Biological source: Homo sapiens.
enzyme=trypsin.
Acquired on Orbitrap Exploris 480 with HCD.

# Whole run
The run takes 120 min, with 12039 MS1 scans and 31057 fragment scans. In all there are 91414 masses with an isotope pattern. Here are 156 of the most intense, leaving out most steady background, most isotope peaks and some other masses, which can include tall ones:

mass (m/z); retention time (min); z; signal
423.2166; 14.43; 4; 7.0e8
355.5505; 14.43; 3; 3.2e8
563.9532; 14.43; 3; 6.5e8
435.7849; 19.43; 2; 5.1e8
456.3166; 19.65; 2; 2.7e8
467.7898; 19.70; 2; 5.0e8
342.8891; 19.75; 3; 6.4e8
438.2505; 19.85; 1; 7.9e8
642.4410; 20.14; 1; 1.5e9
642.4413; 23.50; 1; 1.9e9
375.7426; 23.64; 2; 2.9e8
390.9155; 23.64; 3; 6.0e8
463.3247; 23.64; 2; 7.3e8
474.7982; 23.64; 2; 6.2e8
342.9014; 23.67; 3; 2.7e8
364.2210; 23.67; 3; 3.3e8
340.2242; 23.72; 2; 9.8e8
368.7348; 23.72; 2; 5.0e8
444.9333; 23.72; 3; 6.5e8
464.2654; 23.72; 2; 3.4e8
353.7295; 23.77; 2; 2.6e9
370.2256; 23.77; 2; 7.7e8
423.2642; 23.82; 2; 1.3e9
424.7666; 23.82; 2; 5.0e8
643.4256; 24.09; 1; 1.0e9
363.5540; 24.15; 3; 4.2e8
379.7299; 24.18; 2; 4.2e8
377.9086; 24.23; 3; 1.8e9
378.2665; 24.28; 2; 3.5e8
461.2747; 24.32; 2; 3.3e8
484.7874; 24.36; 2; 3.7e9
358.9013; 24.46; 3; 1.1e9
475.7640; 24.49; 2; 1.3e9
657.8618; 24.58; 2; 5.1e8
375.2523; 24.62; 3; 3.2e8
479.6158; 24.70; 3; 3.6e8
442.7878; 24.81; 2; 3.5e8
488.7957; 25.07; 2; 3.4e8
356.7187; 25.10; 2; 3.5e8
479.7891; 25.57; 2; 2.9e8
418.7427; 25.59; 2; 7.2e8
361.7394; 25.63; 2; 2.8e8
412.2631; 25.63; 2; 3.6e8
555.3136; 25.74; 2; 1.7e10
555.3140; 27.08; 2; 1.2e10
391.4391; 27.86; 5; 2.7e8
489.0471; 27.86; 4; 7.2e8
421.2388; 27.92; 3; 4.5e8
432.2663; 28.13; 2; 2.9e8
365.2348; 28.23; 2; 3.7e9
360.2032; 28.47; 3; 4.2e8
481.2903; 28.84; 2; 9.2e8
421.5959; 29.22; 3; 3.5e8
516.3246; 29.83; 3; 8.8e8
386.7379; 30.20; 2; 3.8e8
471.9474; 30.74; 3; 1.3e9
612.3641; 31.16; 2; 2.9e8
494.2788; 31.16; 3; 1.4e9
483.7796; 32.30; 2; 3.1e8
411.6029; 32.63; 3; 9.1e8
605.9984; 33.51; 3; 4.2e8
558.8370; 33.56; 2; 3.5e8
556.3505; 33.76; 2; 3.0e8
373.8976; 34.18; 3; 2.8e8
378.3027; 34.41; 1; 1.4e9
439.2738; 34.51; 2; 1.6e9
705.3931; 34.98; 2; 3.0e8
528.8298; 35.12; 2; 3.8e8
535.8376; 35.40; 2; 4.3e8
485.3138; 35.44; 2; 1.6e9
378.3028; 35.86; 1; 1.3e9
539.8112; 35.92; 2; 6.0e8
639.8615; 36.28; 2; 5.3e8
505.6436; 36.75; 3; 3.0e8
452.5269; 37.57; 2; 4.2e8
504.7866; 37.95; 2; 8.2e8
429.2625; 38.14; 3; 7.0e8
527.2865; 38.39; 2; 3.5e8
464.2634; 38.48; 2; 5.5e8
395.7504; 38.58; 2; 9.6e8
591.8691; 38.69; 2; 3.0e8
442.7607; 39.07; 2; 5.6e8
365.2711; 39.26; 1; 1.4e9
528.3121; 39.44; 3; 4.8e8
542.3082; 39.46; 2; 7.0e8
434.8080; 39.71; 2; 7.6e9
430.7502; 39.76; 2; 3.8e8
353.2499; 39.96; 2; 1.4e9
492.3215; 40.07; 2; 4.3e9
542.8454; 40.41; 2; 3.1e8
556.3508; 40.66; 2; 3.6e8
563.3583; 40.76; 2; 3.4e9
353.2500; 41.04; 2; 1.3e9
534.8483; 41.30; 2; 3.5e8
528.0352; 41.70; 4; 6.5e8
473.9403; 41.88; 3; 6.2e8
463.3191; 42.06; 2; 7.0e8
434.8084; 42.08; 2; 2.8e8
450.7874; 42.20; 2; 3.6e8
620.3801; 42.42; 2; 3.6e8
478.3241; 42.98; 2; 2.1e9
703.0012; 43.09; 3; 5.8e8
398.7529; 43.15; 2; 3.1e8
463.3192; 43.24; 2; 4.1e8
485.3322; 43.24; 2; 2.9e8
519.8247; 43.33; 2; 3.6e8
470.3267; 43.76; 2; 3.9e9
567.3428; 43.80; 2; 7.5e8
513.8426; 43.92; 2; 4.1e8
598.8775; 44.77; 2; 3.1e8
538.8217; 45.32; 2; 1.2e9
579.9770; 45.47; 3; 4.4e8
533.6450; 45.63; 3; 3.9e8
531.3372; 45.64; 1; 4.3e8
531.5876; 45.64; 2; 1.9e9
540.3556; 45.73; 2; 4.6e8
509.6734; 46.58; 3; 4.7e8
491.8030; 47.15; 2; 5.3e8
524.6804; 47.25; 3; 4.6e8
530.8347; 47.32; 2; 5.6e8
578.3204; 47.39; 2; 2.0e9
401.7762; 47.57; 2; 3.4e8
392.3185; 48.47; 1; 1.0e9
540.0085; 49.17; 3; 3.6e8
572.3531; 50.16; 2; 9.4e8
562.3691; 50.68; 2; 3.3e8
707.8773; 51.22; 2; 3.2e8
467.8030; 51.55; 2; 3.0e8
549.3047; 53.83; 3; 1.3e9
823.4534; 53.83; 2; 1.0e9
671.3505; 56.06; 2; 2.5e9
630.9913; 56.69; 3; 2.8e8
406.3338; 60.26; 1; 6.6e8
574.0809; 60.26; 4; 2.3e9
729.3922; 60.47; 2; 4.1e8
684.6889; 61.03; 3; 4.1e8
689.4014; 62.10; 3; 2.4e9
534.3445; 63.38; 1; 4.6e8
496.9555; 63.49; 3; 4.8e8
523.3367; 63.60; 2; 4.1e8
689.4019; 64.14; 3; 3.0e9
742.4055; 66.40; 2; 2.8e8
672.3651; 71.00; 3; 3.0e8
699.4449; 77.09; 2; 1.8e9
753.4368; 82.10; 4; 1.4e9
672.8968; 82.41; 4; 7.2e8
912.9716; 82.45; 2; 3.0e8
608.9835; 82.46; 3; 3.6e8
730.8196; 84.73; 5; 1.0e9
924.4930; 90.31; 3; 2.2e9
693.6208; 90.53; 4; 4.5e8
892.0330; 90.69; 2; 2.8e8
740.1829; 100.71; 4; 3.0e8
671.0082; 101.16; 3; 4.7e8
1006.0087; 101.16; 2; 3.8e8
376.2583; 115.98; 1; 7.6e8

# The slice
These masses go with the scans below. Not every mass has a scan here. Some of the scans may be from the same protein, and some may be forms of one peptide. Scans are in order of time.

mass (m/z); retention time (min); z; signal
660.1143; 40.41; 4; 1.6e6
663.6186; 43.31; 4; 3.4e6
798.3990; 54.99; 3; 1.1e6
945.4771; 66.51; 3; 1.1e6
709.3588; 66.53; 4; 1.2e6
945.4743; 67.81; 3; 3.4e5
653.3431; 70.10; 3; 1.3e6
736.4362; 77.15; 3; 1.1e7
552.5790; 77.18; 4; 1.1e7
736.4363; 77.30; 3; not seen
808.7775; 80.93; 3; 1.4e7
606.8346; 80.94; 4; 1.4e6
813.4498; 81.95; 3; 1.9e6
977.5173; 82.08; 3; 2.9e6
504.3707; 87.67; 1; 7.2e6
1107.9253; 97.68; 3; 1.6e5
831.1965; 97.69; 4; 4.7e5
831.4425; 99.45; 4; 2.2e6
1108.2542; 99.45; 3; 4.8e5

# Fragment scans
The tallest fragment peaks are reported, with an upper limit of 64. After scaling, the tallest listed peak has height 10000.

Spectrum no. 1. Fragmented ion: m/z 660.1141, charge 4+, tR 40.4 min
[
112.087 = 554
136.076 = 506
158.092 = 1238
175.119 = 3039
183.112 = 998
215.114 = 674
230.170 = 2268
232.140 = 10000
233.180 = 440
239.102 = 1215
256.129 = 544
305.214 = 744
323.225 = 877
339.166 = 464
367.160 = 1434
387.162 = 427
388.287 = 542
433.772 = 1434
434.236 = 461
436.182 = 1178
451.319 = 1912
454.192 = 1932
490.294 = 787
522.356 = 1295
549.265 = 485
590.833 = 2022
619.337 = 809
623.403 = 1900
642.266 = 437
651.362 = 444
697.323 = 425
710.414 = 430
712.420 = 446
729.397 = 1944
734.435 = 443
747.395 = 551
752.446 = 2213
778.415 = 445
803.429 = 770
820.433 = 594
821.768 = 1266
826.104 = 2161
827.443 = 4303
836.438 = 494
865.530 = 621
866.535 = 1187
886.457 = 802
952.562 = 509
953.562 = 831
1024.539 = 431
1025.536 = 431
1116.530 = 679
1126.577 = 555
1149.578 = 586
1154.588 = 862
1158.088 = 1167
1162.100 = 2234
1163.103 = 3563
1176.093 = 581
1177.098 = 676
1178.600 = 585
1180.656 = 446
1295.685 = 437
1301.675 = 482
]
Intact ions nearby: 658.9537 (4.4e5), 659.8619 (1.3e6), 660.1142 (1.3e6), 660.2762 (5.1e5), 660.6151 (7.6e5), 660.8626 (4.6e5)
Match: (tmtpro)-NAEQYK(tmtpro)DQADK(tmtpro)ASTR, confident, 99%
Fragment assignments:
[
112.087 = 554 (Imm-R-NH3)
136.076 = 506 (Imm-Y)
158.092 = 1238 (y1-NH3)
175.119 = 3039 (y1)
183.112 = 998 (?)
215.114 = 674 (?)
230.170 = 2268 (?)
232.140 = 10000 (?)
233.180 = 440 (?)
239.102 = 1215 (?)
256.129 = 544 (?)
305.214 = 744 (whole tag)
323.225 = 877 (?)
339.166 = 464 (?)
367.160 = 1434 (?)
387.162 = 427 (?)
388.287 = 542 (?)
433.772 = 1434 (y5²⁺)
434.236 = 461 (y4)
436.182 = 1178 (?)
451.319 = 1912 (?)
454.192 = 1932 (?)
490.294 = 787 (b2)
522.356 = 1295 (?)
549.265 = 485 (?)
590.833 = 2022 (y8²⁺)
619.337 = 809 (b3)
623.403 = 1900 (?)
642.266 = 437 (?)
651.362 = 444 (?)
697.323 = 425 (?)
710.414 = 430 (?)
712.420 = 446 (?)
729.397 = 1944 (b7²⁺)
734.435 = 443 (?)
747.395 = 551 (b4)
752.446 = 2213 (?)
778.415 = 445 (?)
803.429 = 770 (?)
820.433 = 594 (b9-NH3²⁺)
821.768 = 1266 (?)
826.104 = 2161 (?)
827.443 = 4303 (?)
836.438 = 494 (?)
865.530 = 621 (?)
866.535 = 1187 (y5)
886.457 = 802 (b10²⁺)
952.562 = 509 (?)
953.562 = 831 (?)
1024.539 = 431 (?)
1025.536 = 431 (?)
1116.530 = 679 (?)
1126.577 = 555 (?)
1149.578 = 586 (?)
1154.588 = 862 (?)
1158.088 = 1167 (?)
1162.100 = 2234 (?)
1163.103 = 3563 (?)
1176.093 = 581 (?)
1177.098 = 676 (?)
1178.600 = 585 (?)
1180.656 = 446 (y8)
1295.685 = 437 (y9)
1301.675 = 482 (?)
]

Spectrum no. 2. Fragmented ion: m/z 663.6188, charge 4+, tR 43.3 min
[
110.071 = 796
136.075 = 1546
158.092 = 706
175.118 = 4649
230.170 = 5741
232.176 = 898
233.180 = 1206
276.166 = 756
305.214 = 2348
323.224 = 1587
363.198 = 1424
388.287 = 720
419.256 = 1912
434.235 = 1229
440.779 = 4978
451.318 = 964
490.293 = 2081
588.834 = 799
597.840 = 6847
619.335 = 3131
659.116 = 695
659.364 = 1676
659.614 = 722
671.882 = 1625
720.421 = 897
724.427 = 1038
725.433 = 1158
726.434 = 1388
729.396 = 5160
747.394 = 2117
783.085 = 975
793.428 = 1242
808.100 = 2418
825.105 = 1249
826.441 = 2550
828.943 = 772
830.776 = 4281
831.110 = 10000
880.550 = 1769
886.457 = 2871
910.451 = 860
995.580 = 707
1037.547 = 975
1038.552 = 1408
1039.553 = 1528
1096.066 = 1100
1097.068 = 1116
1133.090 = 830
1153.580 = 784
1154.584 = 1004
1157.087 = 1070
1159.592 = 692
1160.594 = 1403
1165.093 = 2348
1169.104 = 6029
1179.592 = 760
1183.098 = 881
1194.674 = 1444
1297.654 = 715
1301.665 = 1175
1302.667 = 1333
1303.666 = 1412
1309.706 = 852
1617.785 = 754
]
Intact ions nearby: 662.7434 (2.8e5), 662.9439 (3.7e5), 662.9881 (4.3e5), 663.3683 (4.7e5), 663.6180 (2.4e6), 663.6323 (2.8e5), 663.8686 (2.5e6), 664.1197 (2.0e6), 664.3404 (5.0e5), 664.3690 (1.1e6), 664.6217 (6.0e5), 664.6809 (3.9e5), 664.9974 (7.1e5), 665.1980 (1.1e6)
Match: none found

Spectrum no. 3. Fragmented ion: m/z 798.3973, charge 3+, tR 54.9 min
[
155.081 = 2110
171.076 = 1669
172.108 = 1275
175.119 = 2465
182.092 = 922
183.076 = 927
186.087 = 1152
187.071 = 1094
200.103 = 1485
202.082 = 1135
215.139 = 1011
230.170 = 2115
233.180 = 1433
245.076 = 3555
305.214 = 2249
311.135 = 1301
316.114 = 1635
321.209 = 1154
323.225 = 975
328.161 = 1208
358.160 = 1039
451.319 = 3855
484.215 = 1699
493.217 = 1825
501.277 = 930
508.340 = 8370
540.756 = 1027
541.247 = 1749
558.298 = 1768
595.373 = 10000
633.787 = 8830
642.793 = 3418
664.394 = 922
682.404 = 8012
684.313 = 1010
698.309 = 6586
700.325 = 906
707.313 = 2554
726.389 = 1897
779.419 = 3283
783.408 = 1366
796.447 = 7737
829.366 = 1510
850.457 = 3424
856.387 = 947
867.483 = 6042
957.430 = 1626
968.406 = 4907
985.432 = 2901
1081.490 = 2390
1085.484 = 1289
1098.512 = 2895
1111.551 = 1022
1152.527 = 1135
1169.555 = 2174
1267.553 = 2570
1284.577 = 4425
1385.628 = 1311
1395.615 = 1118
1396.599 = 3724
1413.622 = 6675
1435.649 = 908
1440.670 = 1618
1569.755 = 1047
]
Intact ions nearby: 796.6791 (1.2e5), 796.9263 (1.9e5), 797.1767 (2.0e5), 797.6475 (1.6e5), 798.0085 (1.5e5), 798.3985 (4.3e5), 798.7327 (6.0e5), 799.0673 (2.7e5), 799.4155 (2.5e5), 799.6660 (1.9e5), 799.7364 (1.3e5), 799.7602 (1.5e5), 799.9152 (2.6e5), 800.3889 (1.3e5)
Match: QAQQERDELADEIANSSGK(tmtpro), confident, 99%
Fragment assignments:
[
155.081 = 2110 (?)
171.076 = 1669 (?)
172.108 = 1275 (a2)
175.119 = 2465 (?)
182.092 = 922 (b2-H2O)
183.076 = 927 (b2-NH3)
186.087 = 1152 (int AN)
187.071 = 1094 (int AD)
200.103 = 1485 (b2)
202.082 = 1135 (int NS)
215.139 = 1011 (?)
230.170 = 2115 (?)
233.180 = 1433 (?)
245.076 = 3555 (int DE)
305.214 = 2249 (whole tag)
311.135 = 1301 (b3-NH3)
316.114 = 1635 (int ADE)
321.209 = 1154 (?)
323.225 = 975 (?)
328.161 = 1208 (b3)
358.160 = 1039 (int DEL)
451.319 = 3855 (y1)
484.215 = 1699 (b8-H2O²⁺)
493.217 = 1825 (b8²⁺)
501.277 = 930 (?)
508.340 = 8370 (y2)
540.756 = 1027 (b9-H2O²⁺)
541.247 = 1749 (b9-NH3²⁺)
558.298 = 1768 (?)
595.373 = 10000 (y3)
633.787 = 8830 (b11-H2O²⁺)
642.793 = 3418 (b11²⁺)
664.394 = 922 (y4-H2O)
682.404 = 8012 (y4)
684.313 = 1010 (?)
698.309 = 6586 (b12-H2O²⁺)
700.325 = 906 (?)
707.313 = 2554 (b12²⁺)
726.389 = 1897 (?)
779.419 = 3283 (y5-NH3)
783.408 = 1366 (?)
796.447 = 7737 (y5)
829.366 = 1510 (?)
850.457 = 3424 (y6-NH3)
856.387 = 947 (b7)
867.483 = 6042 (y6)
957.430 = 1626 (?)
968.406 = 4907 (b8-NH3)
985.432 = 2901 (b8)
1081.490 = 2390 (b9-NH3)
1085.484 = 1289 (?)
1098.512 = 2895 (b9)
1111.551 = 1022 (?)
1152.527 = 1135 (b10-NH3)
1169.555 = 2174 (b10)
1267.553 = 2570 (b11-NH3)
1284.577 = 4425 (b11)
1385.628 = 1311 (a12)
1395.615 = 1118 (b12-H2O)
1396.599 = 3724 (b12-NH3)
1413.622 = 6675 (b12)
1435.649 = 908 (?)
1440.670 = 1618 (?)
1569.755 = 1047 (?)
]

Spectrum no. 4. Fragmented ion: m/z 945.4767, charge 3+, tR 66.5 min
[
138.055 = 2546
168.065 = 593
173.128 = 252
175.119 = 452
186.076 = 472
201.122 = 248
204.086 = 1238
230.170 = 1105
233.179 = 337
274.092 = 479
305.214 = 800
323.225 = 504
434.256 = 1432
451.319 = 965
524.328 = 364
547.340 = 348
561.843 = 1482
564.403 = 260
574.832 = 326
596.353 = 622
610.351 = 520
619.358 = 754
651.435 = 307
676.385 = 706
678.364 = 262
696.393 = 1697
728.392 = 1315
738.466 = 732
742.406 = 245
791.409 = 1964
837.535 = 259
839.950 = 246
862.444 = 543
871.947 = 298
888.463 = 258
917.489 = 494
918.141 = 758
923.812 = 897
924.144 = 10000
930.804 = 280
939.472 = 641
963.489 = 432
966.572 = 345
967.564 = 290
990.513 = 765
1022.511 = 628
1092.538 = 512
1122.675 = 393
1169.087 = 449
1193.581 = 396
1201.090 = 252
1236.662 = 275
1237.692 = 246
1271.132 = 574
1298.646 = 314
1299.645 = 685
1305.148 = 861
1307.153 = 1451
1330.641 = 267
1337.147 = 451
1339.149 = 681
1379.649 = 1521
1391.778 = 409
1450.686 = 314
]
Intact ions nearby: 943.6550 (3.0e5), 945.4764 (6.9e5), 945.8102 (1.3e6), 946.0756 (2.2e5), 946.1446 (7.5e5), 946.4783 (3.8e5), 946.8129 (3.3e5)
Match: (tmtpro)-ELEDATETADAM(ox)N(deam)REVSSLK(tmtpro), confident, 99%
Fragment assignments:
[
138.055 = 2546 (?)
168.065 = 593 (?)
173.128 = 252 (?)
175.119 = 452 (?)
186.076 = 472 (?)
201.122 = 248 (?)
204.086 = 1238 (?)
230.170 = 1105 (?)
233.179 = 337 (?)
274.092 = 479 (?)
305.214 = 800 (whole tag)
323.225 = 504 (?)
434.256 = 1432 (b1)
451.319 = 965 (y1)
524.328 = 364 (?)
547.340 = 348 (b2)
561.843 = 1482 (y7²⁺)
564.403 = 260 (y2)
574.832 = 326 (?)
596.353 = 622 (?)
610.351 = 520 (y8-H2O²⁺)
619.358 = 754 (y8²⁺)
651.435 = 307 (y3)
676.385 = 706 (b3)
678.364 = 262 (?)
696.393 = 1697 (y10-CH4SO²⁺)
728.392 = 1315 (y10²⁺)
738.466 = 732 (y4)
742.406 = 245 (?)
791.409 = 1964 (b4)
837.535 = 259 (y5)
839.950 = 246 (y13-CH4SO²⁺)
862.444 = 543 (b5)
871.947 = 298 (y13²⁺)
888.463 = 258 (?)
917.489 = 494 (?)
918.141 = 758 (?)
923.812 = 897 (?)
924.144 = 10000 (prec-CH4SO³⁺)
930.804 = 280 (?)
939.472 = 641 (prec-H2O³⁺)
963.489 = 432 (b6)
966.572 = 345 (y6)
967.564 = 290 (?)
990.513 = 765 (y16-CH4SO²⁺)
1022.511 = 628 (y16²⁺)
1092.538 = 512 (b7)
1122.675 = 393 (y7)
1169.087 = 449 (y19-CH4SO²⁺)
1193.581 = 396 (b8)
1201.090 = 252 (y19²⁺)
1236.662 = 275 (?)
1237.692 = 246 (?)
1271.132 = 574 (?)
1298.646 = 314 (?)
1299.645 = 685 (?)
1305.148 = 861 (?)
1307.153 = 1451 (?)
1330.641 = 267 (?)
1337.147 = 451 (?)
1339.149 = 681 (?)
1379.649 = 1521 (b10)
1391.778 = 409 (y10-CH4SO)
1450.686 = 314 (b11)
]

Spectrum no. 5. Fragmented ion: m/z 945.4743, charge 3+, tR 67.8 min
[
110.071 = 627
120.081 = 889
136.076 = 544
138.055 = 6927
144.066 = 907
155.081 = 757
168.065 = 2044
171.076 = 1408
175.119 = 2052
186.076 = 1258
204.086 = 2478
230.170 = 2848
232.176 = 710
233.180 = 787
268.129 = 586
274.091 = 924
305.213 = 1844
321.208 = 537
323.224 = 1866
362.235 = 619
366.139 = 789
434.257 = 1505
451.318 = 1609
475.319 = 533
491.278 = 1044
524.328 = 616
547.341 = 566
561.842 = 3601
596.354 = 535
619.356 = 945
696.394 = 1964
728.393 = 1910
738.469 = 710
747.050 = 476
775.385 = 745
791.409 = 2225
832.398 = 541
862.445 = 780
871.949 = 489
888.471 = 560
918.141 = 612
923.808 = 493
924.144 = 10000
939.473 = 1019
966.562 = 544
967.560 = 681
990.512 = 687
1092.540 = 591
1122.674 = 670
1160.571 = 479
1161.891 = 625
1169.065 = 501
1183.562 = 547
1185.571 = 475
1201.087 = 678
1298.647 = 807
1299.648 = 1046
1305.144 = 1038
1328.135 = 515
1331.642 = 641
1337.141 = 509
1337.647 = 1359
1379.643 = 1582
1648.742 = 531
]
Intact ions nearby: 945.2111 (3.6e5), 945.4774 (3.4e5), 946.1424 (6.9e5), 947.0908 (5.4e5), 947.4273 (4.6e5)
The same precursor as scan 4. Recurring here: scan 4's y1, y4, y7, y7²⁺, y8²⁺, y10²⁺, y13²⁺ and y19²⁺.
Match: (tmtpro)-ELEDATETADAM(ox)N(deam)REVSSLK(tmtpro), fairly confident, 95%
Fragment assignments:
[
110.071 = 627 (?)
120.081 = 889 (?)
136.076 = 544 (?)
138.055 = 6927 (?)
144.066 = 907 (?)
155.081 = 757 (?)
168.065 = 2044 (?)
171.076 = 1408 (?)
175.119 = 2052 (?)
186.076 = 1258 (?)
204.086 = 2478 (?)
230.170 = 2848 (?)
232.176 = 710 (?)
233.180 = 787 (?)
268.129 = 586 (?)
274.091 = 924 (?)
305.213 = 1844 (whole tag)
321.208 = 537 (?)
323.224 = 1866 (?)
362.235 = 619 (?)
366.139 = 789 (?)
434.257 = 1505 (b1)
451.318 = 1609 (y1)
475.319 = 533 (?)
491.278 = 1044 (?)
524.328 = 616 (?)
547.341 = 566 (b2)
561.842 = 3601 (y7²⁺)
596.354 = 535 (?)
619.356 = 945 (y8²⁺)
696.394 = 1964 (y10-CH4SO²⁺)
728.393 = 1910 (y10²⁺)
738.469 = 710 (y4)
747.050 = 476 (?)
775.385 = 745 (?)
791.409 = 2225 (b4)
832.398 = 541 (?)
862.445 = 780 (b5)
871.949 = 489 (y13²⁺)
888.471 = 560 (?)
918.141 = 612 (?)
923.808 = 493 (?)
924.144 = 10000 (prec-CH4SO³⁺)
939.473 = 1019 (prec-H2O³⁺)
966.562 = 544 (?)
967.560 = 681 (?)
990.512 = 687 (?)
1092.540 = 591 (b7)
1122.674 = 670 (y7)
1160.571 = 479 (?)
1161.891 = 625 (?)
1169.065 = 501 (?)
1183.562 = 547 (b19-H2O²⁺)
1185.571 = 475 (?)
1201.087 = 678 (y19²⁺)
1298.647 = 807 (?)
1299.648 = 1046 (?)
1305.144 = 1038 (?)
1328.135 = 515 (?)
1331.642 = 641 (?)
1337.141 = 509 (?)
1337.647 = 1359 (?)
1379.643 = 1582 (b10)
1648.742 = 531 (b13-CH4SO)
]

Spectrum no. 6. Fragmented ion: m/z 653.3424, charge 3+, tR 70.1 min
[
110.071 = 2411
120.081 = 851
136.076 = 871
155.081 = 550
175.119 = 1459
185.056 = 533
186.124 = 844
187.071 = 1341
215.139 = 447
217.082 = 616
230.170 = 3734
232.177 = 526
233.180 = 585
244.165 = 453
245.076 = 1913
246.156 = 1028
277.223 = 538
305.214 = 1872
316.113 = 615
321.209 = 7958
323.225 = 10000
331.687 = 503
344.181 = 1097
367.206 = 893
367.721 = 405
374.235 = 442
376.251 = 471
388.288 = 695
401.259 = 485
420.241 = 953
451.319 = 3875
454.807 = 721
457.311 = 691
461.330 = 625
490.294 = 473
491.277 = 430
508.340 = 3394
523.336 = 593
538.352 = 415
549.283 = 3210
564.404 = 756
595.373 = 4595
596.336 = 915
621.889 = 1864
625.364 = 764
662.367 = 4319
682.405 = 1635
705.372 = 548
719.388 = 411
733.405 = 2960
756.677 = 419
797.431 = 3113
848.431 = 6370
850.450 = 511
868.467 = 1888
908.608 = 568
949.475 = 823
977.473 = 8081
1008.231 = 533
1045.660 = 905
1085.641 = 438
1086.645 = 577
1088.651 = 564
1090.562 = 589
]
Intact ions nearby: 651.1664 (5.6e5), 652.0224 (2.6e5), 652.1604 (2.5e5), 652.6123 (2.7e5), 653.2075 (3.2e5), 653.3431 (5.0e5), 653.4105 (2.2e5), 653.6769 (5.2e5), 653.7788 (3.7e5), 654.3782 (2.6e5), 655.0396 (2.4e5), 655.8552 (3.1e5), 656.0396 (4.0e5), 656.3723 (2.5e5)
Compared with scan 3, the neutral mass is about 435.16 Da lighter. Shared peaks include that scan's y1, y2, y3 and y4.
Match: (tmtpro)-DELADEIAN(deam)SSGK(tmtpro), confident, 99%
Fragment assignments:
[
110.071 = 2411 (?)
120.081 = 851 (?)
136.076 = 871 (?)
155.081 = 550 (?)
175.119 = 1459 (?)
185.056 = 533 (?)
186.124 = 844 (?)
187.071 = 1341 (int AD)
215.139 = 447 (?)
217.082 = 616 (int DE-CO)
230.170 = 3734 (?)
232.177 = 526 (?)
233.180 = 585 (?)
244.165 = 453 (?)
245.076 = 1913 (int DE)
246.156 = 1028 (?)
277.223 = 538 (?)
305.214 = 1872 (whole tag)
316.113 = 615 (int ADE)
321.209 = 7958 (?)
323.225 = 10000 (?)
331.687 = 503 (?)
344.181 = 1097 (?)
367.206 = 893 (?)
367.721 = 405 (?)
374.235 = 442 (?)
376.251 = 471 (?)
388.288 = 695 (?)
401.259 = 485 (?)
420.241 = 953 (b1)
451.319 = 3875 (y1)
454.807 = 721 (?)
457.311 = 691 (?)
461.330 = 625 (?)
490.294 = 473 (?)
491.277 = 430 (y7²⁺)
508.340 = 3394 (y2)
523.336 = 593 (?)
538.352 = 415 (?)
549.283 = 3210 (b2)
564.404 = 756 (?)
595.373 = 4595 (y3)
596.336 = 915 (?)
621.889 = 1864 (?)
625.364 = 764 (?)
662.367 = 4319 (b3)
682.405 = 1635 (y4)
705.372 = 548 (y11²⁺)
719.388 = 411 (?)
733.405 = 2960 (b4)
756.677 = 419 (?)
797.431 = 3113 (y5)
848.431 = 6370 (b5)
850.450 = 511 (y6-H2O)
868.467 = 1888 (y6)
908.608 = 568 (?)
949.475 = 823 (a6)
977.473 = 8081 (b6)
1008.231 = 533 (?)
1045.660 = 905 (?)
1085.641 = 438 (?)
1086.645 = 577 (?)
1088.651 = 564 (?)
1090.562 = 589 (b7)
]

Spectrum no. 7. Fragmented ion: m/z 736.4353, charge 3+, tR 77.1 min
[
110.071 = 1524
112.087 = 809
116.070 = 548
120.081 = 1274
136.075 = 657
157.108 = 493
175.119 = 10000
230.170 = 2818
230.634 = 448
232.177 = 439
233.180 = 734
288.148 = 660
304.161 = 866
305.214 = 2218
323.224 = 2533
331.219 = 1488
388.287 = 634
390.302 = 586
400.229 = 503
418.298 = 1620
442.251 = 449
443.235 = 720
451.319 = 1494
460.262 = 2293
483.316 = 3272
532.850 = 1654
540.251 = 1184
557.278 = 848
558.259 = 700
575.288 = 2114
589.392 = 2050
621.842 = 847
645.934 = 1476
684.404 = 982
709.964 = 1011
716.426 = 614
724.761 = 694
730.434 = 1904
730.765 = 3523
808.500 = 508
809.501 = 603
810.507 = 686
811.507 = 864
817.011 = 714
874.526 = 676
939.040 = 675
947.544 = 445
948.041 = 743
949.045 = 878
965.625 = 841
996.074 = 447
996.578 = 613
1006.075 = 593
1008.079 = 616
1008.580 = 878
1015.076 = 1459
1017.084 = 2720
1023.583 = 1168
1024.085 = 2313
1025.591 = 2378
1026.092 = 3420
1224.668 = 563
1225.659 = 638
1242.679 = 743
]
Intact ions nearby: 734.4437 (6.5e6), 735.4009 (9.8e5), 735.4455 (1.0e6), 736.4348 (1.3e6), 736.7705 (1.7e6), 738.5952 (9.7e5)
Match: (tmtpro)-LK(tmtpro)DVLLQVDDERR, confident, 99%
Fragment assignments:
[
110.071 = 1524 (?)
112.087 = 809 (Imm-R-NH3)
116.070 = 548 (?)
120.081 = 1274 (?)
136.075 = 657 (?)
157.108 = 493 (y1-H2O)
175.119 = 10000 (y1)
230.170 = 2818 (?)
230.634 = 448 (y3²⁺)
232.177 = 439 (?)
233.180 = 734 (?)
288.148 = 660 (y4²⁺)
304.161 = 866 (?)
305.214 = 2218 (whole tag)
323.224 = 2533 (?)
331.219 = 1488 (y2)
388.287 = 634 (?)
390.302 = 586 (a1)
400.229 = 503 (?)
418.298 = 1620 (b1)
442.251 = 449 (y3-H2O)
443.235 = 720 (y3-NH3)
451.319 = 1494 (?)
460.262 = 2293 (y3)
483.316 = 3272 (b3²⁺)
532.850 = 1654 (b4²⁺)
540.251 = 1184 (?)
557.278 = 848 (y4-H2O)
558.259 = 700 (y4-NH3)
575.288 = 2114 (y4)
589.392 = 2050 (b5²⁺)
621.842 = 847 (y10²⁺)
645.934 = 1476 (b6²⁺)
684.404 = 982 (?)
709.964 = 1011 (b7²⁺)
716.426 = 614 (?)
724.761 = 694 (?)
730.434 = 1904 (prec-H2O³⁺)
730.765 = 3523 (prec-NH3³⁺)
808.500 = 508 (b9-NH3²⁺)
809.501 = 603 (?)
810.507 = 686 (?)
811.507 = 864 (?)
817.011 = 714 (b9²⁺)
874.526 = 676 (b10²⁺)
939.040 = 675 (b11²⁺)
947.544 = 445 (?)
948.041 = 743 (?)
949.045 = 878 (?)
965.625 = 841 (b3)
996.074 = 447 (?)
996.578 = 613 (?)
1006.075 = 593 (?)
1008.079 = 616 (?)
1008.580 = 878 (b12-NH3²⁺)
1015.076 = 1459 (?)
1017.084 = 2720 (?)
1023.583 = 1168 (?)
1024.085 = 2313 (?)
1025.591 = 2378 (?)
1026.092 = 3420 (?)
1224.668 = 563 (y10-H2O)
1225.659 = 638 (y10-NH3)
1242.679 = 743 (y10)
]

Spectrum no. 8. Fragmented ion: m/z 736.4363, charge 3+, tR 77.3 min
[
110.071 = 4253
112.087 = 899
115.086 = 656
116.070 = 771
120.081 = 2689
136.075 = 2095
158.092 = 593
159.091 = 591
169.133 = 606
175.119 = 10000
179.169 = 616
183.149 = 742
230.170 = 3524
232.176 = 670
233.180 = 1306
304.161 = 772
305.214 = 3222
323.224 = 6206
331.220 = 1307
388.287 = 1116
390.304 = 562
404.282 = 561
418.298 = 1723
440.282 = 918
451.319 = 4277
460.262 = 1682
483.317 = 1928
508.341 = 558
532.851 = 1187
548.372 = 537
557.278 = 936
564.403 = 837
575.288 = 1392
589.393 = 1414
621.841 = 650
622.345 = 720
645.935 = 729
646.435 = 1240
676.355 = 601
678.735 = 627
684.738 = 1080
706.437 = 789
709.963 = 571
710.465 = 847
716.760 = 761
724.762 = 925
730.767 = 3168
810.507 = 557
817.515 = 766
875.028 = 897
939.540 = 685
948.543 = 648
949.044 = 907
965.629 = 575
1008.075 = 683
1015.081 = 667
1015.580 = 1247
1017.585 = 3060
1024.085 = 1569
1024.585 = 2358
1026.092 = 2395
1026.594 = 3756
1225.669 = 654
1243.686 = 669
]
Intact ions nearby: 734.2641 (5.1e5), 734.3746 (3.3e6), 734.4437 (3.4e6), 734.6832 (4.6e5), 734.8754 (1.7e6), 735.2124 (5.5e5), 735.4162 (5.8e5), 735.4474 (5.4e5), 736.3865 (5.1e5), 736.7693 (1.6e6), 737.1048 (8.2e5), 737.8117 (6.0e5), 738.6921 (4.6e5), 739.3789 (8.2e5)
The same precursor as scan 7 and at about the same time. Shared peaks include scan 7's b5²⁺, b6²⁺, b7²⁺, y1, y2, y3, y4 and y10²⁺.
Match: (tmtpro)-LK(tmtpro)DVLLQVDDERR, confident, 99%
Fragment assignments:
[
110.071 = 4253 (?)
112.087 = 899 (Imm-R-NH3)
115.086 = 656 (?)
116.070 = 771 (?)
120.081 = 2689 (?)
136.075 = 2095 (?)
158.092 = 593 (y1-NH3)
159.091 = 591 (?)
169.133 = 606 (?)
175.119 = 10000 (y1)
179.169 = 616 (?)
183.149 = 742 (?)
230.170 = 3524 (?)
232.176 = 670 (?)
233.180 = 1306 (?)
304.161 = 772 (?)
305.214 = 3222 (whole tag)
323.224 = 6206 (?)
331.220 = 1307 (y2)
388.287 = 1116 (?)
390.304 = 562 (a1)
404.282 = 561 (?)
418.298 = 1723 (b1)
440.282 = 918 (?)
451.319 = 4277 (?)
460.262 = 1682 (y3)
483.317 = 1928 (b3²⁺)
508.341 = 558 (?)
532.851 = 1187 (b4²⁺)
548.372 = 537 (?)
557.278 = 936 (y4-H2O)
564.403 = 837 (?)
575.288 = 1392 (y4)
589.393 = 1414 (b5²⁺)
621.841 = 650 (y10²⁺)
622.345 = 720 (y10²⁺ M+1)
645.935 = 729 (b6²⁺)
646.435 = 1240 (?)
676.355 = 601 (?)
678.735 = 627 (?)
684.738 = 1080 (?)
706.437 = 789 (?)
709.963 = 571 (b7²⁺)
710.465 = 847 (b7²⁺ M+1)
716.760 = 761 (?)
724.762 = 925 (?)
730.767 = 3168 (prec-NH3³⁺)
810.507 = 557 (?)
817.515 = 766 (?)
875.028 = 897 (?)
939.540 = 685 (?)
948.543 = 648 (?)
949.044 = 907 (?)
965.629 = 575 (b3)
1008.075 = 683 (?)
1015.081 = 667 (?)
1015.580 = 1247 (?)
1017.585 = 3060 (?)
1024.085 = 1569 (?)
1024.585 = 2358 (?)
1026.092 = 2395 (?)
1026.594 = 3756 (?)
1225.669 = 654 (?)
1243.686 = 669 (?)
]

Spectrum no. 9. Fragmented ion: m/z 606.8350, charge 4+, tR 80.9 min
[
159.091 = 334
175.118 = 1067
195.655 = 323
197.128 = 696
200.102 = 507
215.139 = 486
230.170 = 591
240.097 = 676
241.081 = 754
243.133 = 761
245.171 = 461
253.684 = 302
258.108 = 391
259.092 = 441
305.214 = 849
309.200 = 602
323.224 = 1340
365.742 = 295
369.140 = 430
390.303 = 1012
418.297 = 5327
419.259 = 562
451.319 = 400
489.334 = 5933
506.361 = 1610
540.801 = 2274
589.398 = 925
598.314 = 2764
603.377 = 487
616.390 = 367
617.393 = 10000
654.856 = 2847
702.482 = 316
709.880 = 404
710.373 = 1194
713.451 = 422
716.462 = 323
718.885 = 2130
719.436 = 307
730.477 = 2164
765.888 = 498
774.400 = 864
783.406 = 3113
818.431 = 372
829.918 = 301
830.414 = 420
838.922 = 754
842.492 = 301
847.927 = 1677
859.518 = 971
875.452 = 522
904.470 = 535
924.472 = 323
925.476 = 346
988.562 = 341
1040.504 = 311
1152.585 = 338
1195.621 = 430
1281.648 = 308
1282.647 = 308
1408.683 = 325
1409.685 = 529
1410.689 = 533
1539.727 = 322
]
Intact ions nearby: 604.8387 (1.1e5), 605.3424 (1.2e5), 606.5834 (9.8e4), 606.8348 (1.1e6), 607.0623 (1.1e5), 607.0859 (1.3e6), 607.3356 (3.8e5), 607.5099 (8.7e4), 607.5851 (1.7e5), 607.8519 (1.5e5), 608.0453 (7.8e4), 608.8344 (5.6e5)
Match: (tmtpro)-IAQLEEQLDNETK(tmtpro)ER, confident, 99%
Fragment assignments:
[
159.091 = 334 (?)
175.118 = 1067 (y1)
195.655 = 323 (?)
197.128 = 696 (?)
200.102 = 507 (int AQ)
215.139 = 486 (int LE-CO)
230.170 = 591 (?)
240.097 = 676 (int EQ-H2O)
241.081 = 754 (int EE-H2O)
243.133 = 761 (int LE)
245.171 = 461 (?)
253.684 = 302 (?)
258.108 = 391 (int EQ)
259.092 = 441 (int EE)
305.214 = 849 (whole tag)
309.200 = 602 (?)
323.224 = 1340 (?)
365.742 = 295 (?)
369.140 = 430 (?)
390.303 = 1012 (a1)
418.297 = 5327 (b1)
419.259 = 562 (y4²⁺)
451.319 = 400 (?)
489.334 = 5933 (b2)
506.361 = 1610 (?)
540.801 = 2274 (y6²⁺)
589.398 = 925 (a3)
598.314 = 2764 (y7²⁺)
603.377 = 487 (?)
616.390 = 367 (?)
617.393 = 10000 (b3)
654.856 = 2847 (y8²⁺)
702.482 = 316 (a4)
709.880 = 404 (y9-H2O²⁺)
710.373 = 1194 (y9-NH3²⁺)
713.451 = 422 (b4-NH3)
716.462 = 323 (?)
718.885 = 2130 (y9²⁺)
719.436 = 307 (y3-NH3)
730.477 = 2164 (b4)
765.888 = 498 (?)
774.400 = 864 (y10-H2O²⁺)
783.406 = 3113 (y10²⁺)
818.431 = 372 (?)
829.918 = 301 (?)
830.414 = 420 (?)
838.922 = 754 (y11-H2O²⁺)
842.492 = 301 (b5-NH3)
847.927 = 1677 (y11²⁺)
859.518 = 971 (b5)
875.452 = 522 (?)
904.470 = 535 (y12²⁺)
924.472 = 323 (?)
925.476 = 346 (?)
988.562 = 341 (b6)
1040.504 = 311 (?)
1152.585 = 338 (?)
1195.621 = 430 (y7)
1281.648 = 308 (?)
1282.647 = 308 (?)
1408.683 = 325 (?)
1409.685 = 529 (?)
1410.689 = 533 (?)
1539.727 = 322 (?)
]

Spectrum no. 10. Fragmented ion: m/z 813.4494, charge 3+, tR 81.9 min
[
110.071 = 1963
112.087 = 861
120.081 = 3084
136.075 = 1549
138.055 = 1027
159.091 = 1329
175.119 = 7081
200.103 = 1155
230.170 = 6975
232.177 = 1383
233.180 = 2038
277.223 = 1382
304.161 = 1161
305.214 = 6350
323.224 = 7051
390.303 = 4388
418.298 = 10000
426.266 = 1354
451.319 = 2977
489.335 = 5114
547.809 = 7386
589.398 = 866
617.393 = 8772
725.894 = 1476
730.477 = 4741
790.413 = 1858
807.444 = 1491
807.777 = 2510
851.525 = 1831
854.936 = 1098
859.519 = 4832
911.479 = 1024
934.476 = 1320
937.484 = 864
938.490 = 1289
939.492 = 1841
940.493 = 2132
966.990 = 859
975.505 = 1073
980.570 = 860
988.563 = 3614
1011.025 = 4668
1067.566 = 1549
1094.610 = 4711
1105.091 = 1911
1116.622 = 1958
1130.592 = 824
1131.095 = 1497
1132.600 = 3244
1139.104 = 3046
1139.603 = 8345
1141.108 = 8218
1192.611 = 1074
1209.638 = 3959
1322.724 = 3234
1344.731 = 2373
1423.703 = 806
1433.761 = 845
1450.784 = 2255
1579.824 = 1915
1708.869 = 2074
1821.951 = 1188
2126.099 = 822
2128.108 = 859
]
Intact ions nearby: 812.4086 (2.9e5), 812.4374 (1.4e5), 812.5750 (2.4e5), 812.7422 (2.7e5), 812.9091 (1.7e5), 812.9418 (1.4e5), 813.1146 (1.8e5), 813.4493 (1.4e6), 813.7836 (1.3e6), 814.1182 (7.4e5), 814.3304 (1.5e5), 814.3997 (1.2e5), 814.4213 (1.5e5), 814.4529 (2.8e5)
Compared with scan 9, this peptide measures about 14.02 Da heavier. Shared peaks include scan 9's b1, b2, b3, b4, b5, b6 and y1. Shifted by that mass, divided by the ion's charge: that scan's y4²⁺ to 426.266, y6²⁺ to 547.809, y7 to 1209.638, y9²⁺ to 725.894, y10²⁺ to 790.413.
Match: (tmtpro)-IAQLEEQLDNETK(tmtpro)E(me)R, leaning, 80%; or another sequence or form, doubtful, 20%
Fragment assignments:
[
110.071 = 1963 (?)
112.087 = 861 (Imm-R-NH3)
120.081 = 3084 (?)
136.075 = 1549 (?)
138.055 = 1027 (?)
159.091 = 1329 (?)
175.119 = 7081 (y1)
200.103 = 1155 (int AQ)
230.170 = 6975 (?)
232.177 = 1383 (?)
233.180 = 2038 (?)
277.223 = 1382 (?)
304.161 = 1161 (?)
305.214 = 6350 (whole tag)
323.224 = 7051 (?)
390.303 = 4388 (a1)
418.298 = 10000 (b1)
426.266 = 1354 (y4²⁺)
451.319 = 2977 (?)
489.335 = 5114 (b2)
547.809 = 7386 (y6²⁺)
589.398 = 866 (a3)
617.393 = 8772 (b3)
725.894 = 1476 (y9²⁺)
730.477 = 4741 (b4)
790.413 = 1858 (y10²⁺)
807.444 = 1491 (prec-H2O³⁺)
807.777 = 2510 (prec-NH3³⁺)
851.525 = 1831 (y4)
854.936 = 1098 (y11²⁺)
859.519 = 4832 (b5)
911.479 = 1024 (y12²⁺)
934.476 = 1320 (?)
937.484 = 864 (?)
938.490 = 1289 (?)
939.492 = 1841 (?)
940.493 = 2132 (?)
966.990 = 859 (y13-NH3²⁺)
975.505 = 1073 (y13²⁺)
980.570 = 860 (y5)
988.563 = 3614 (b6)
1011.025 = 4668 (y14²⁺)
1067.566 = 1549 (?)
1094.610 = 4711 (y6)
1105.091 = 1911 (?)
1116.622 = 1958 (b7)
1130.592 = 824 (?)
1131.095 = 1497 (?)
1132.600 = 3244 (?)
1139.104 = 3046 (?)
1139.603 = 8345 (?)
1141.108 = 8218 (?)
1192.611 = 1074 (y7-NH3)
1209.638 = 3959 (y7)
1322.724 = 3234 (y8)
1344.731 = 2373 (b9)
1423.703 = 806 (?)
1433.761 = 845 (y9-NH3)
1450.784 = 2255 (y9)
1579.824 = 1915 (y10)
1708.869 = 2074 (y11)
1821.951 = 1188 (y12)
2126.099 = 822 (?)
2128.108 = 859 (?)
]

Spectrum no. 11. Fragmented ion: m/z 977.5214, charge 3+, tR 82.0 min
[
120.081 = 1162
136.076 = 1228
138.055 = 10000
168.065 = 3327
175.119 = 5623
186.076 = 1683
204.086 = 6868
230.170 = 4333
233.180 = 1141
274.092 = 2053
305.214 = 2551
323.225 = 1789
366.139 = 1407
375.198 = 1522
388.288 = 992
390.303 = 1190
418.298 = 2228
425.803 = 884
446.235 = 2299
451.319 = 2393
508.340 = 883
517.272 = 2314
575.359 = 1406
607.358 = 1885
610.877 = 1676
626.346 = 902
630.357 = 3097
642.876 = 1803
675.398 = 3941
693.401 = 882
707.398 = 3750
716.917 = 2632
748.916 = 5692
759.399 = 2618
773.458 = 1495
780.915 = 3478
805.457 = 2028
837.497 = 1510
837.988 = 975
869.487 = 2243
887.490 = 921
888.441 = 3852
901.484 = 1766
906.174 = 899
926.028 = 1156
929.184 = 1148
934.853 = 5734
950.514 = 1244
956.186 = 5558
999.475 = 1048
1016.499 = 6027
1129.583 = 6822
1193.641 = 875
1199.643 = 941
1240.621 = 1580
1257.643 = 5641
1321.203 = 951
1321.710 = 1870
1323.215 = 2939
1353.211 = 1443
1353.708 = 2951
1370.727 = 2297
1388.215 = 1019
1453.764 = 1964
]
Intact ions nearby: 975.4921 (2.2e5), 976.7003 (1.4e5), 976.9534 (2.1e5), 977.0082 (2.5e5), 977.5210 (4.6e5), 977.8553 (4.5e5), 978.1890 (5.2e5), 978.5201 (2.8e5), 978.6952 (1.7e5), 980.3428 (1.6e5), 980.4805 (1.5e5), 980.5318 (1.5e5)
Match: (tmtpro)-LK(tmtpro)SM(ox)EAEM(ox)IQLQEELAAAER, confident, 99%
Fragment assignments:
[
120.081 = 1162 (?)
136.076 = 1228 (?)
138.055 = 10000 (?)
168.065 = 3327 (?)
175.119 = 5623 (y1)
186.076 = 1683 (?)
204.086 = 6868 (?)
230.170 = 4333 (?)
233.180 = 1141 (?)
274.092 = 2053 (?)
305.214 = 2551 (whole tag)
323.225 = 1789 (?)
366.139 = 1407 (?)
375.198 = 1522 (y3)
388.288 = 992 (?)
390.303 = 1190 (a1)
418.298 = 2228 (b1)
425.803 = 884 (b2²⁺)
446.235 = 2299 (y4)
451.319 = 2393 (?)
508.340 = 883 (?)
517.272 = 2314 (y5)
575.359 = 1406 (?)
607.358 = 1885 (b5²⁺)
610.877 = 1676 (?)
626.346 = 902 (?)
630.357 = 3097 (y6)
642.876 = 1803 (b6²⁺)
675.398 = 3941 (?)
693.401 = 882 (?)
707.398 = 3750 (b7²⁺)
716.917 = 2632 (?)
748.916 = 5692 (?)
759.399 = 2618 (y7)
773.458 = 1495 (?)
780.915 = 3478 (b8²⁺)
805.457 = 2028 (?)
837.497 = 1510 (?)
837.988 = 975 (?)
869.487 = 2243 (?)
887.490 = 921 (?)
888.441 = 3852 (y8)
901.484 = 1766 (b10²⁺)
906.174 = 899 (?)
926.028 = 1156 (?)
929.184 = 1148 (?)
934.853 = 5734 (?)
950.514 = 1244 (?)
956.186 = 5558 (prec-CH4SO³⁺)
999.475 = 1048 (y9-NH3)
1016.499 = 6027 (y9)
1129.583 = 6822 (y10)
1193.641 = 875 (?)
1199.643 = 941 (?)
1240.621 = 1580 (y11-NH3)
1257.643 = 5641 (y11)
1321.203 = 951 (?)
1321.710 = 1870 (?)
1323.215 = 2939 (?)
1353.211 = 1443 (?)
1353.708 = 2951 (y12-NH3)
1370.727 = 2297 (y12)
1388.215 = 1019 (?)
1453.764 = 1964 (y13-CH4SO)
]

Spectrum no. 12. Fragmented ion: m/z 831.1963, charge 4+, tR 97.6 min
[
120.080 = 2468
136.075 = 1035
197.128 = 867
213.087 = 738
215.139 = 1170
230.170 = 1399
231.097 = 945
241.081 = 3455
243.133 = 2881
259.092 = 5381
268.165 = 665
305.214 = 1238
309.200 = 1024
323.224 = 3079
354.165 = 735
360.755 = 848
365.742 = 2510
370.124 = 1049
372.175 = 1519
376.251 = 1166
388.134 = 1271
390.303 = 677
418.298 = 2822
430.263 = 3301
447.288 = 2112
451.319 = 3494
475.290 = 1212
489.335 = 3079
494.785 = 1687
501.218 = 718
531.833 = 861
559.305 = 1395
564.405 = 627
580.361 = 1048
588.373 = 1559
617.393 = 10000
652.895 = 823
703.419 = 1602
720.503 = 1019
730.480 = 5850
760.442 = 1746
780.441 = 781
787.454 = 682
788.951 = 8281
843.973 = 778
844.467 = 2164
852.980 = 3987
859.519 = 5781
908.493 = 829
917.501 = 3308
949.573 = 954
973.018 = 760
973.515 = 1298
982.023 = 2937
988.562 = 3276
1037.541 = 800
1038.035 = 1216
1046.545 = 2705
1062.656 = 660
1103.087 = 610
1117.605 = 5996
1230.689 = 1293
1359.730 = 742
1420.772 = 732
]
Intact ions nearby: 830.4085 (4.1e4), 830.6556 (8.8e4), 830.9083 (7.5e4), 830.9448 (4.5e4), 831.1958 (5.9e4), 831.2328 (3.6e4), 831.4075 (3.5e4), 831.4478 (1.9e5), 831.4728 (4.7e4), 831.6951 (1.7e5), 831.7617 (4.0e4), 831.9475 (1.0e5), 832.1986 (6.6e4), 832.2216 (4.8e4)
Match: (tmtpro)-IAQLEEELEEEQGNTELINDRLK(tmtpro), confident, 99%
Fragment assignments:
[
120.080 = 2468 (?)
136.075 = 1035 (?)
197.128 = 867 (?)
213.087 = 738 (int TE-H2O)
215.139 = 1170 (int LE-CO)
230.170 = 1399 (?)
231.097 = 945 (int TE)
241.081 = 3455 (int EE-H2O)
243.133 = 2881 (int LE)
259.092 = 5381 (int EE)
268.165 = 665 (?)
305.214 = 1238 (whole tag)
309.200 = 1024 (?)
323.224 = 3079 (?)
354.165 = 735 (int LEE-H2O)
360.755 = 848 (y3²⁺)
365.742 = 2510 (?)
370.124 = 1049 (int EEE-H2O)
372.175 = 1519 (int LEE)
376.251 = 1166 (?)
388.134 = 1271 (int EEE)
390.303 = 677 (a1)
418.298 = 2822 (b1)
430.263 = 3301 (?)
447.288 = 2112 (?)
451.319 = 3494 (y1)
475.290 = 1212 (y5²⁺)
489.335 = 3079 (b2)
494.785 = 1687 (?)
501.218 = 718 (int LEEE)
531.833 = 861 (y6²⁺)
559.305 = 1395 (?)
564.405 = 627 (y2)
580.361 = 1048 (?)
588.373 = 1559 (y7²⁺)
617.393 = 10000 (b3)
652.895 = 823 (y8²⁺)
703.419 = 1602 (y9²⁺)
720.503 = 1019 (y3)
730.480 = 5850 (b4)
760.442 = 1746 (y10²⁺)
780.441 = 781 (y11-NH3²⁺)
787.454 = 682 (?)
788.951 = 8281 (y11²⁺)
843.973 = 778 (y12-H2O²⁺)
844.467 = 2164 (y12-NH3²⁺)
852.980 = 3987 (y12²⁺)
859.519 = 5781 (b5)
908.493 = 829 (y13-H2O²⁺)
917.501 = 3308 (y13²⁺)
949.573 = 954 (y5)
973.018 = 760 (y14-H2O²⁺)
973.515 = 1298 (y14-NH3²⁺)
982.023 = 2937 (y14²⁺)
988.562 = 3276 (b6)
1037.541 = 800 (y15-H2O²⁺)
1038.035 = 1216 (y15-NH3²⁺)
1046.545 = 2705 (y15²⁺)
1062.656 = 660 (y6)
1103.087 = 610 (y16²⁺)
1117.605 = 5996 (b7)
1230.689 = 1293 (b8)
1359.730 = 742 (b9)
1420.772 = 732 (?)
]

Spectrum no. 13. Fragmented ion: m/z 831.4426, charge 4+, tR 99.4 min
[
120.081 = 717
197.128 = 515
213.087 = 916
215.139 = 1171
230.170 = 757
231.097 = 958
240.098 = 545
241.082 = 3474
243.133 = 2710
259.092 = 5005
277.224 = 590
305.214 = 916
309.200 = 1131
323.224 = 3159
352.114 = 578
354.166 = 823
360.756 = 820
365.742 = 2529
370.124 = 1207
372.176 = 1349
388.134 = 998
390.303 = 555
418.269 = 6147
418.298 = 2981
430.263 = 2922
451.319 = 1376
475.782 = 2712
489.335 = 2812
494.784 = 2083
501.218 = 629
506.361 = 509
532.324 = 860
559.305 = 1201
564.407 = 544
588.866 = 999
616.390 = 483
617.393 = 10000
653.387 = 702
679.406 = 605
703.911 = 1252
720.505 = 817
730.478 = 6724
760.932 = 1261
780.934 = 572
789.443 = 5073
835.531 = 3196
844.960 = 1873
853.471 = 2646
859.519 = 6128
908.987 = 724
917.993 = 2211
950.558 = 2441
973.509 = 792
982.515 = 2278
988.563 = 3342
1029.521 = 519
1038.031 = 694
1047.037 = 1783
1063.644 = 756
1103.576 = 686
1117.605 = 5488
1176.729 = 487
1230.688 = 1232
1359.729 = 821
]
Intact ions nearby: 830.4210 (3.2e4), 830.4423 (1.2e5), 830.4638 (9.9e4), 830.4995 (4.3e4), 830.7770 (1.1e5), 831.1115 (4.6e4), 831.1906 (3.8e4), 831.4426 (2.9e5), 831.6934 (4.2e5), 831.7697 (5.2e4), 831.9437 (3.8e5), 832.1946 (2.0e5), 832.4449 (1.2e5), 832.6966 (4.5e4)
Against scan 12, the neutral mass is about 0.99 Da heavier. Shared peaks include scan 12's b6, b7, b8, b9, y1, y2, y3 and y3²⁺. Shifted by that mass, divided by the ion's charge: scan 12's y5 to 950.558, y5²⁺ to 475.782, y6 to 1063.644, y6²⁺ to 532.324, y7²⁺ to 588.866.
Match: (tmtpro)-IAQLEEELEEEQGNTELIN(deam)DRLK(tmtpro), confident, 99%
Fragment assignments:
[
120.081 = 717 (?)
197.128 = 515 (?)
213.087 = 916 (int TE-H2O)
215.139 = 1171 (int LE-CO)
230.170 = 757 (?)
231.097 = 958 (int TE)
240.098 = 545 (?)
241.082 = 3474 (int EE-H2O)
243.133 = 2710 (int LE)
259.092 = 5005 (int EE)
277.224 = 590 (?)
305.214 = 916 (whole tag)
309.200 = 1131 (?)
323.224 = 3159 (?)
352.114 = 578 (?)
354.166 = 823 (int LEE-H2O)
360.756 = 820 (y3²⁺)
365.742 = 2529 (?)
370.124 = 1207 (int EEE-H2O)
372.176 = 1349 (int LEE)
388.134 = 998 (int EEE)
390.303 = 555 (a1)
418.269 = 6147 (y4²⁺)
418.298 = 2981 (b1)
430.263 = 2922 (?)
451.319 = 1376 (y1)
475.782 = 2712 (y5²⁺)
489.335 = 2812 (b2)
494.784 = 2083 (?)
501.218 = 629 (int LEEE)
506.361 = 509 (?)
532.324 = 860 (y6²⁺)
559.305 = 1201 (?)
564.407 = 544 (y2)
588.866 = 999 (y7²⁺)
616.390 = 483 (?)
617.393 = 10000 (b3)
653.387 = 702 (y8²⁺)
679.406 = 605 (?)
703.911 = 1252 (y9²⁺)
720.505 = 817 (y3)
730.478 = 6724 (b4)
760.932 = 1261 (y10²⁺)
780.934 = 572 (y11-NH3²⁺)
789.443 = 5073 (y11²⁺)
835.531 = 3196 (y4)
844.960 = 1873 (y12-NH3²⁺)
853.471 = 2646 (y12²⁺)
859.519 = 6128 (b5)
908.987 = 724 (y13-H2O²⁺)
917.993 = 2211 (y13²⁺)
950.558 = 2441 (y5)
973.509 = 792 (y14-H2O²⁺)
982.515 = 2278 (y14²⁺)
988.563 = 3342 (b6)
1029.521 = 519 (?)
1038.031 = 694 (y15-H2O²⁺)
1047.037 = 1783 (y15²⁺)
1063.644 = 756 (y6)
1103.576 = 686 (y16²⁺)
1117.605 = 5488 (b7)
1176.729 = 487 (y7)
1230.688 = 1232 (b8)
1359.729 = 821 (b9)
]

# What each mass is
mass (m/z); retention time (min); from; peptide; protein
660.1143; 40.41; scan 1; (tmtpro)-NAEQYK(tmtpro)DQADK(tmtpro)ASTR; MYH9
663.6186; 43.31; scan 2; no label; -
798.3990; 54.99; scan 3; QAQQERDELADEIANSSGK(tmtpro); MYH9
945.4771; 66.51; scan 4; (tmtpro)-ELEDATETADAM(ox)N(deam)REVSSLK(tmtpro); MYH9
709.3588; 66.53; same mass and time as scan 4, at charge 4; (tmtpro)-ELEDATETADAM(ox)N(deam)REVSSLK(tmtpro); MYH9
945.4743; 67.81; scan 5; (tmtpro)-ELEDATETADAM(ox)N(deam)REVSSLK(tmtpro); MYH9
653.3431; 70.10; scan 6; (tmtpro)-DELADEIAN(deam)SSGK(tmtpro); MYH9
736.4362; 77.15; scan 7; (tmtpro)-LK(tmtpro)DVLLQVDDERR; MYH9
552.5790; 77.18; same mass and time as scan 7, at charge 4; (tmtpro)-LK(tmtpro)DVLLQVDDERR; MYH9
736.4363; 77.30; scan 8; (tmtpro)-LK(tmtpro)DVLLQVDDERR; MYH9
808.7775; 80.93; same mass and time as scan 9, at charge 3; (tmtpro)-IAQLEEQLDNETK(tmtpro)ER; MYH9
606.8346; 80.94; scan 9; (tmtpro)-IAQLEEQLDNETK(tmtpro)ER; MYH9
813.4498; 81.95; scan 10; (tmtpro)-IAQLEEQLDNETK(tmtpro)E(me)R (uncertain); MYH9, if the peptide is right
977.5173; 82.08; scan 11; (tmtpro)-LK(tmtpro)SM(ox)EAEM(ox)IQLQEELAAAER; MYH9
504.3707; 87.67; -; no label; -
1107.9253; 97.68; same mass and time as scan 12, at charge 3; (tmtpro)-IAQLEEELEEEQGNTELINDRLK(tmtpro); MYH9
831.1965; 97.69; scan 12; (tmtpro)-IAQLEEELEEEQGNTELINDRLK(tmtpro); MYH9
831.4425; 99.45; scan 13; (tmtpro)-IAQLEEELEEEQGNTELIN(deam)DRLK(tmtpro); MYH9
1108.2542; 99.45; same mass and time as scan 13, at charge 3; (tmtpro)-IAQLEEELEEEQGNTELIN(deam)DRLK(tmtpro); MYH9

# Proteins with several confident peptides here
- Scans 1, 3, 4, 5, 6, 7, 8, 9, 11, 12 and 13: 8 peptides of Myosin-9 (MYH9, P35579). These scans cover residues 1675-1694, 1698-1716, 1731-1753, 1816-1830, 1844-1871 and 1899-1918 of its 1960 residues. Scan 10 may belong here too.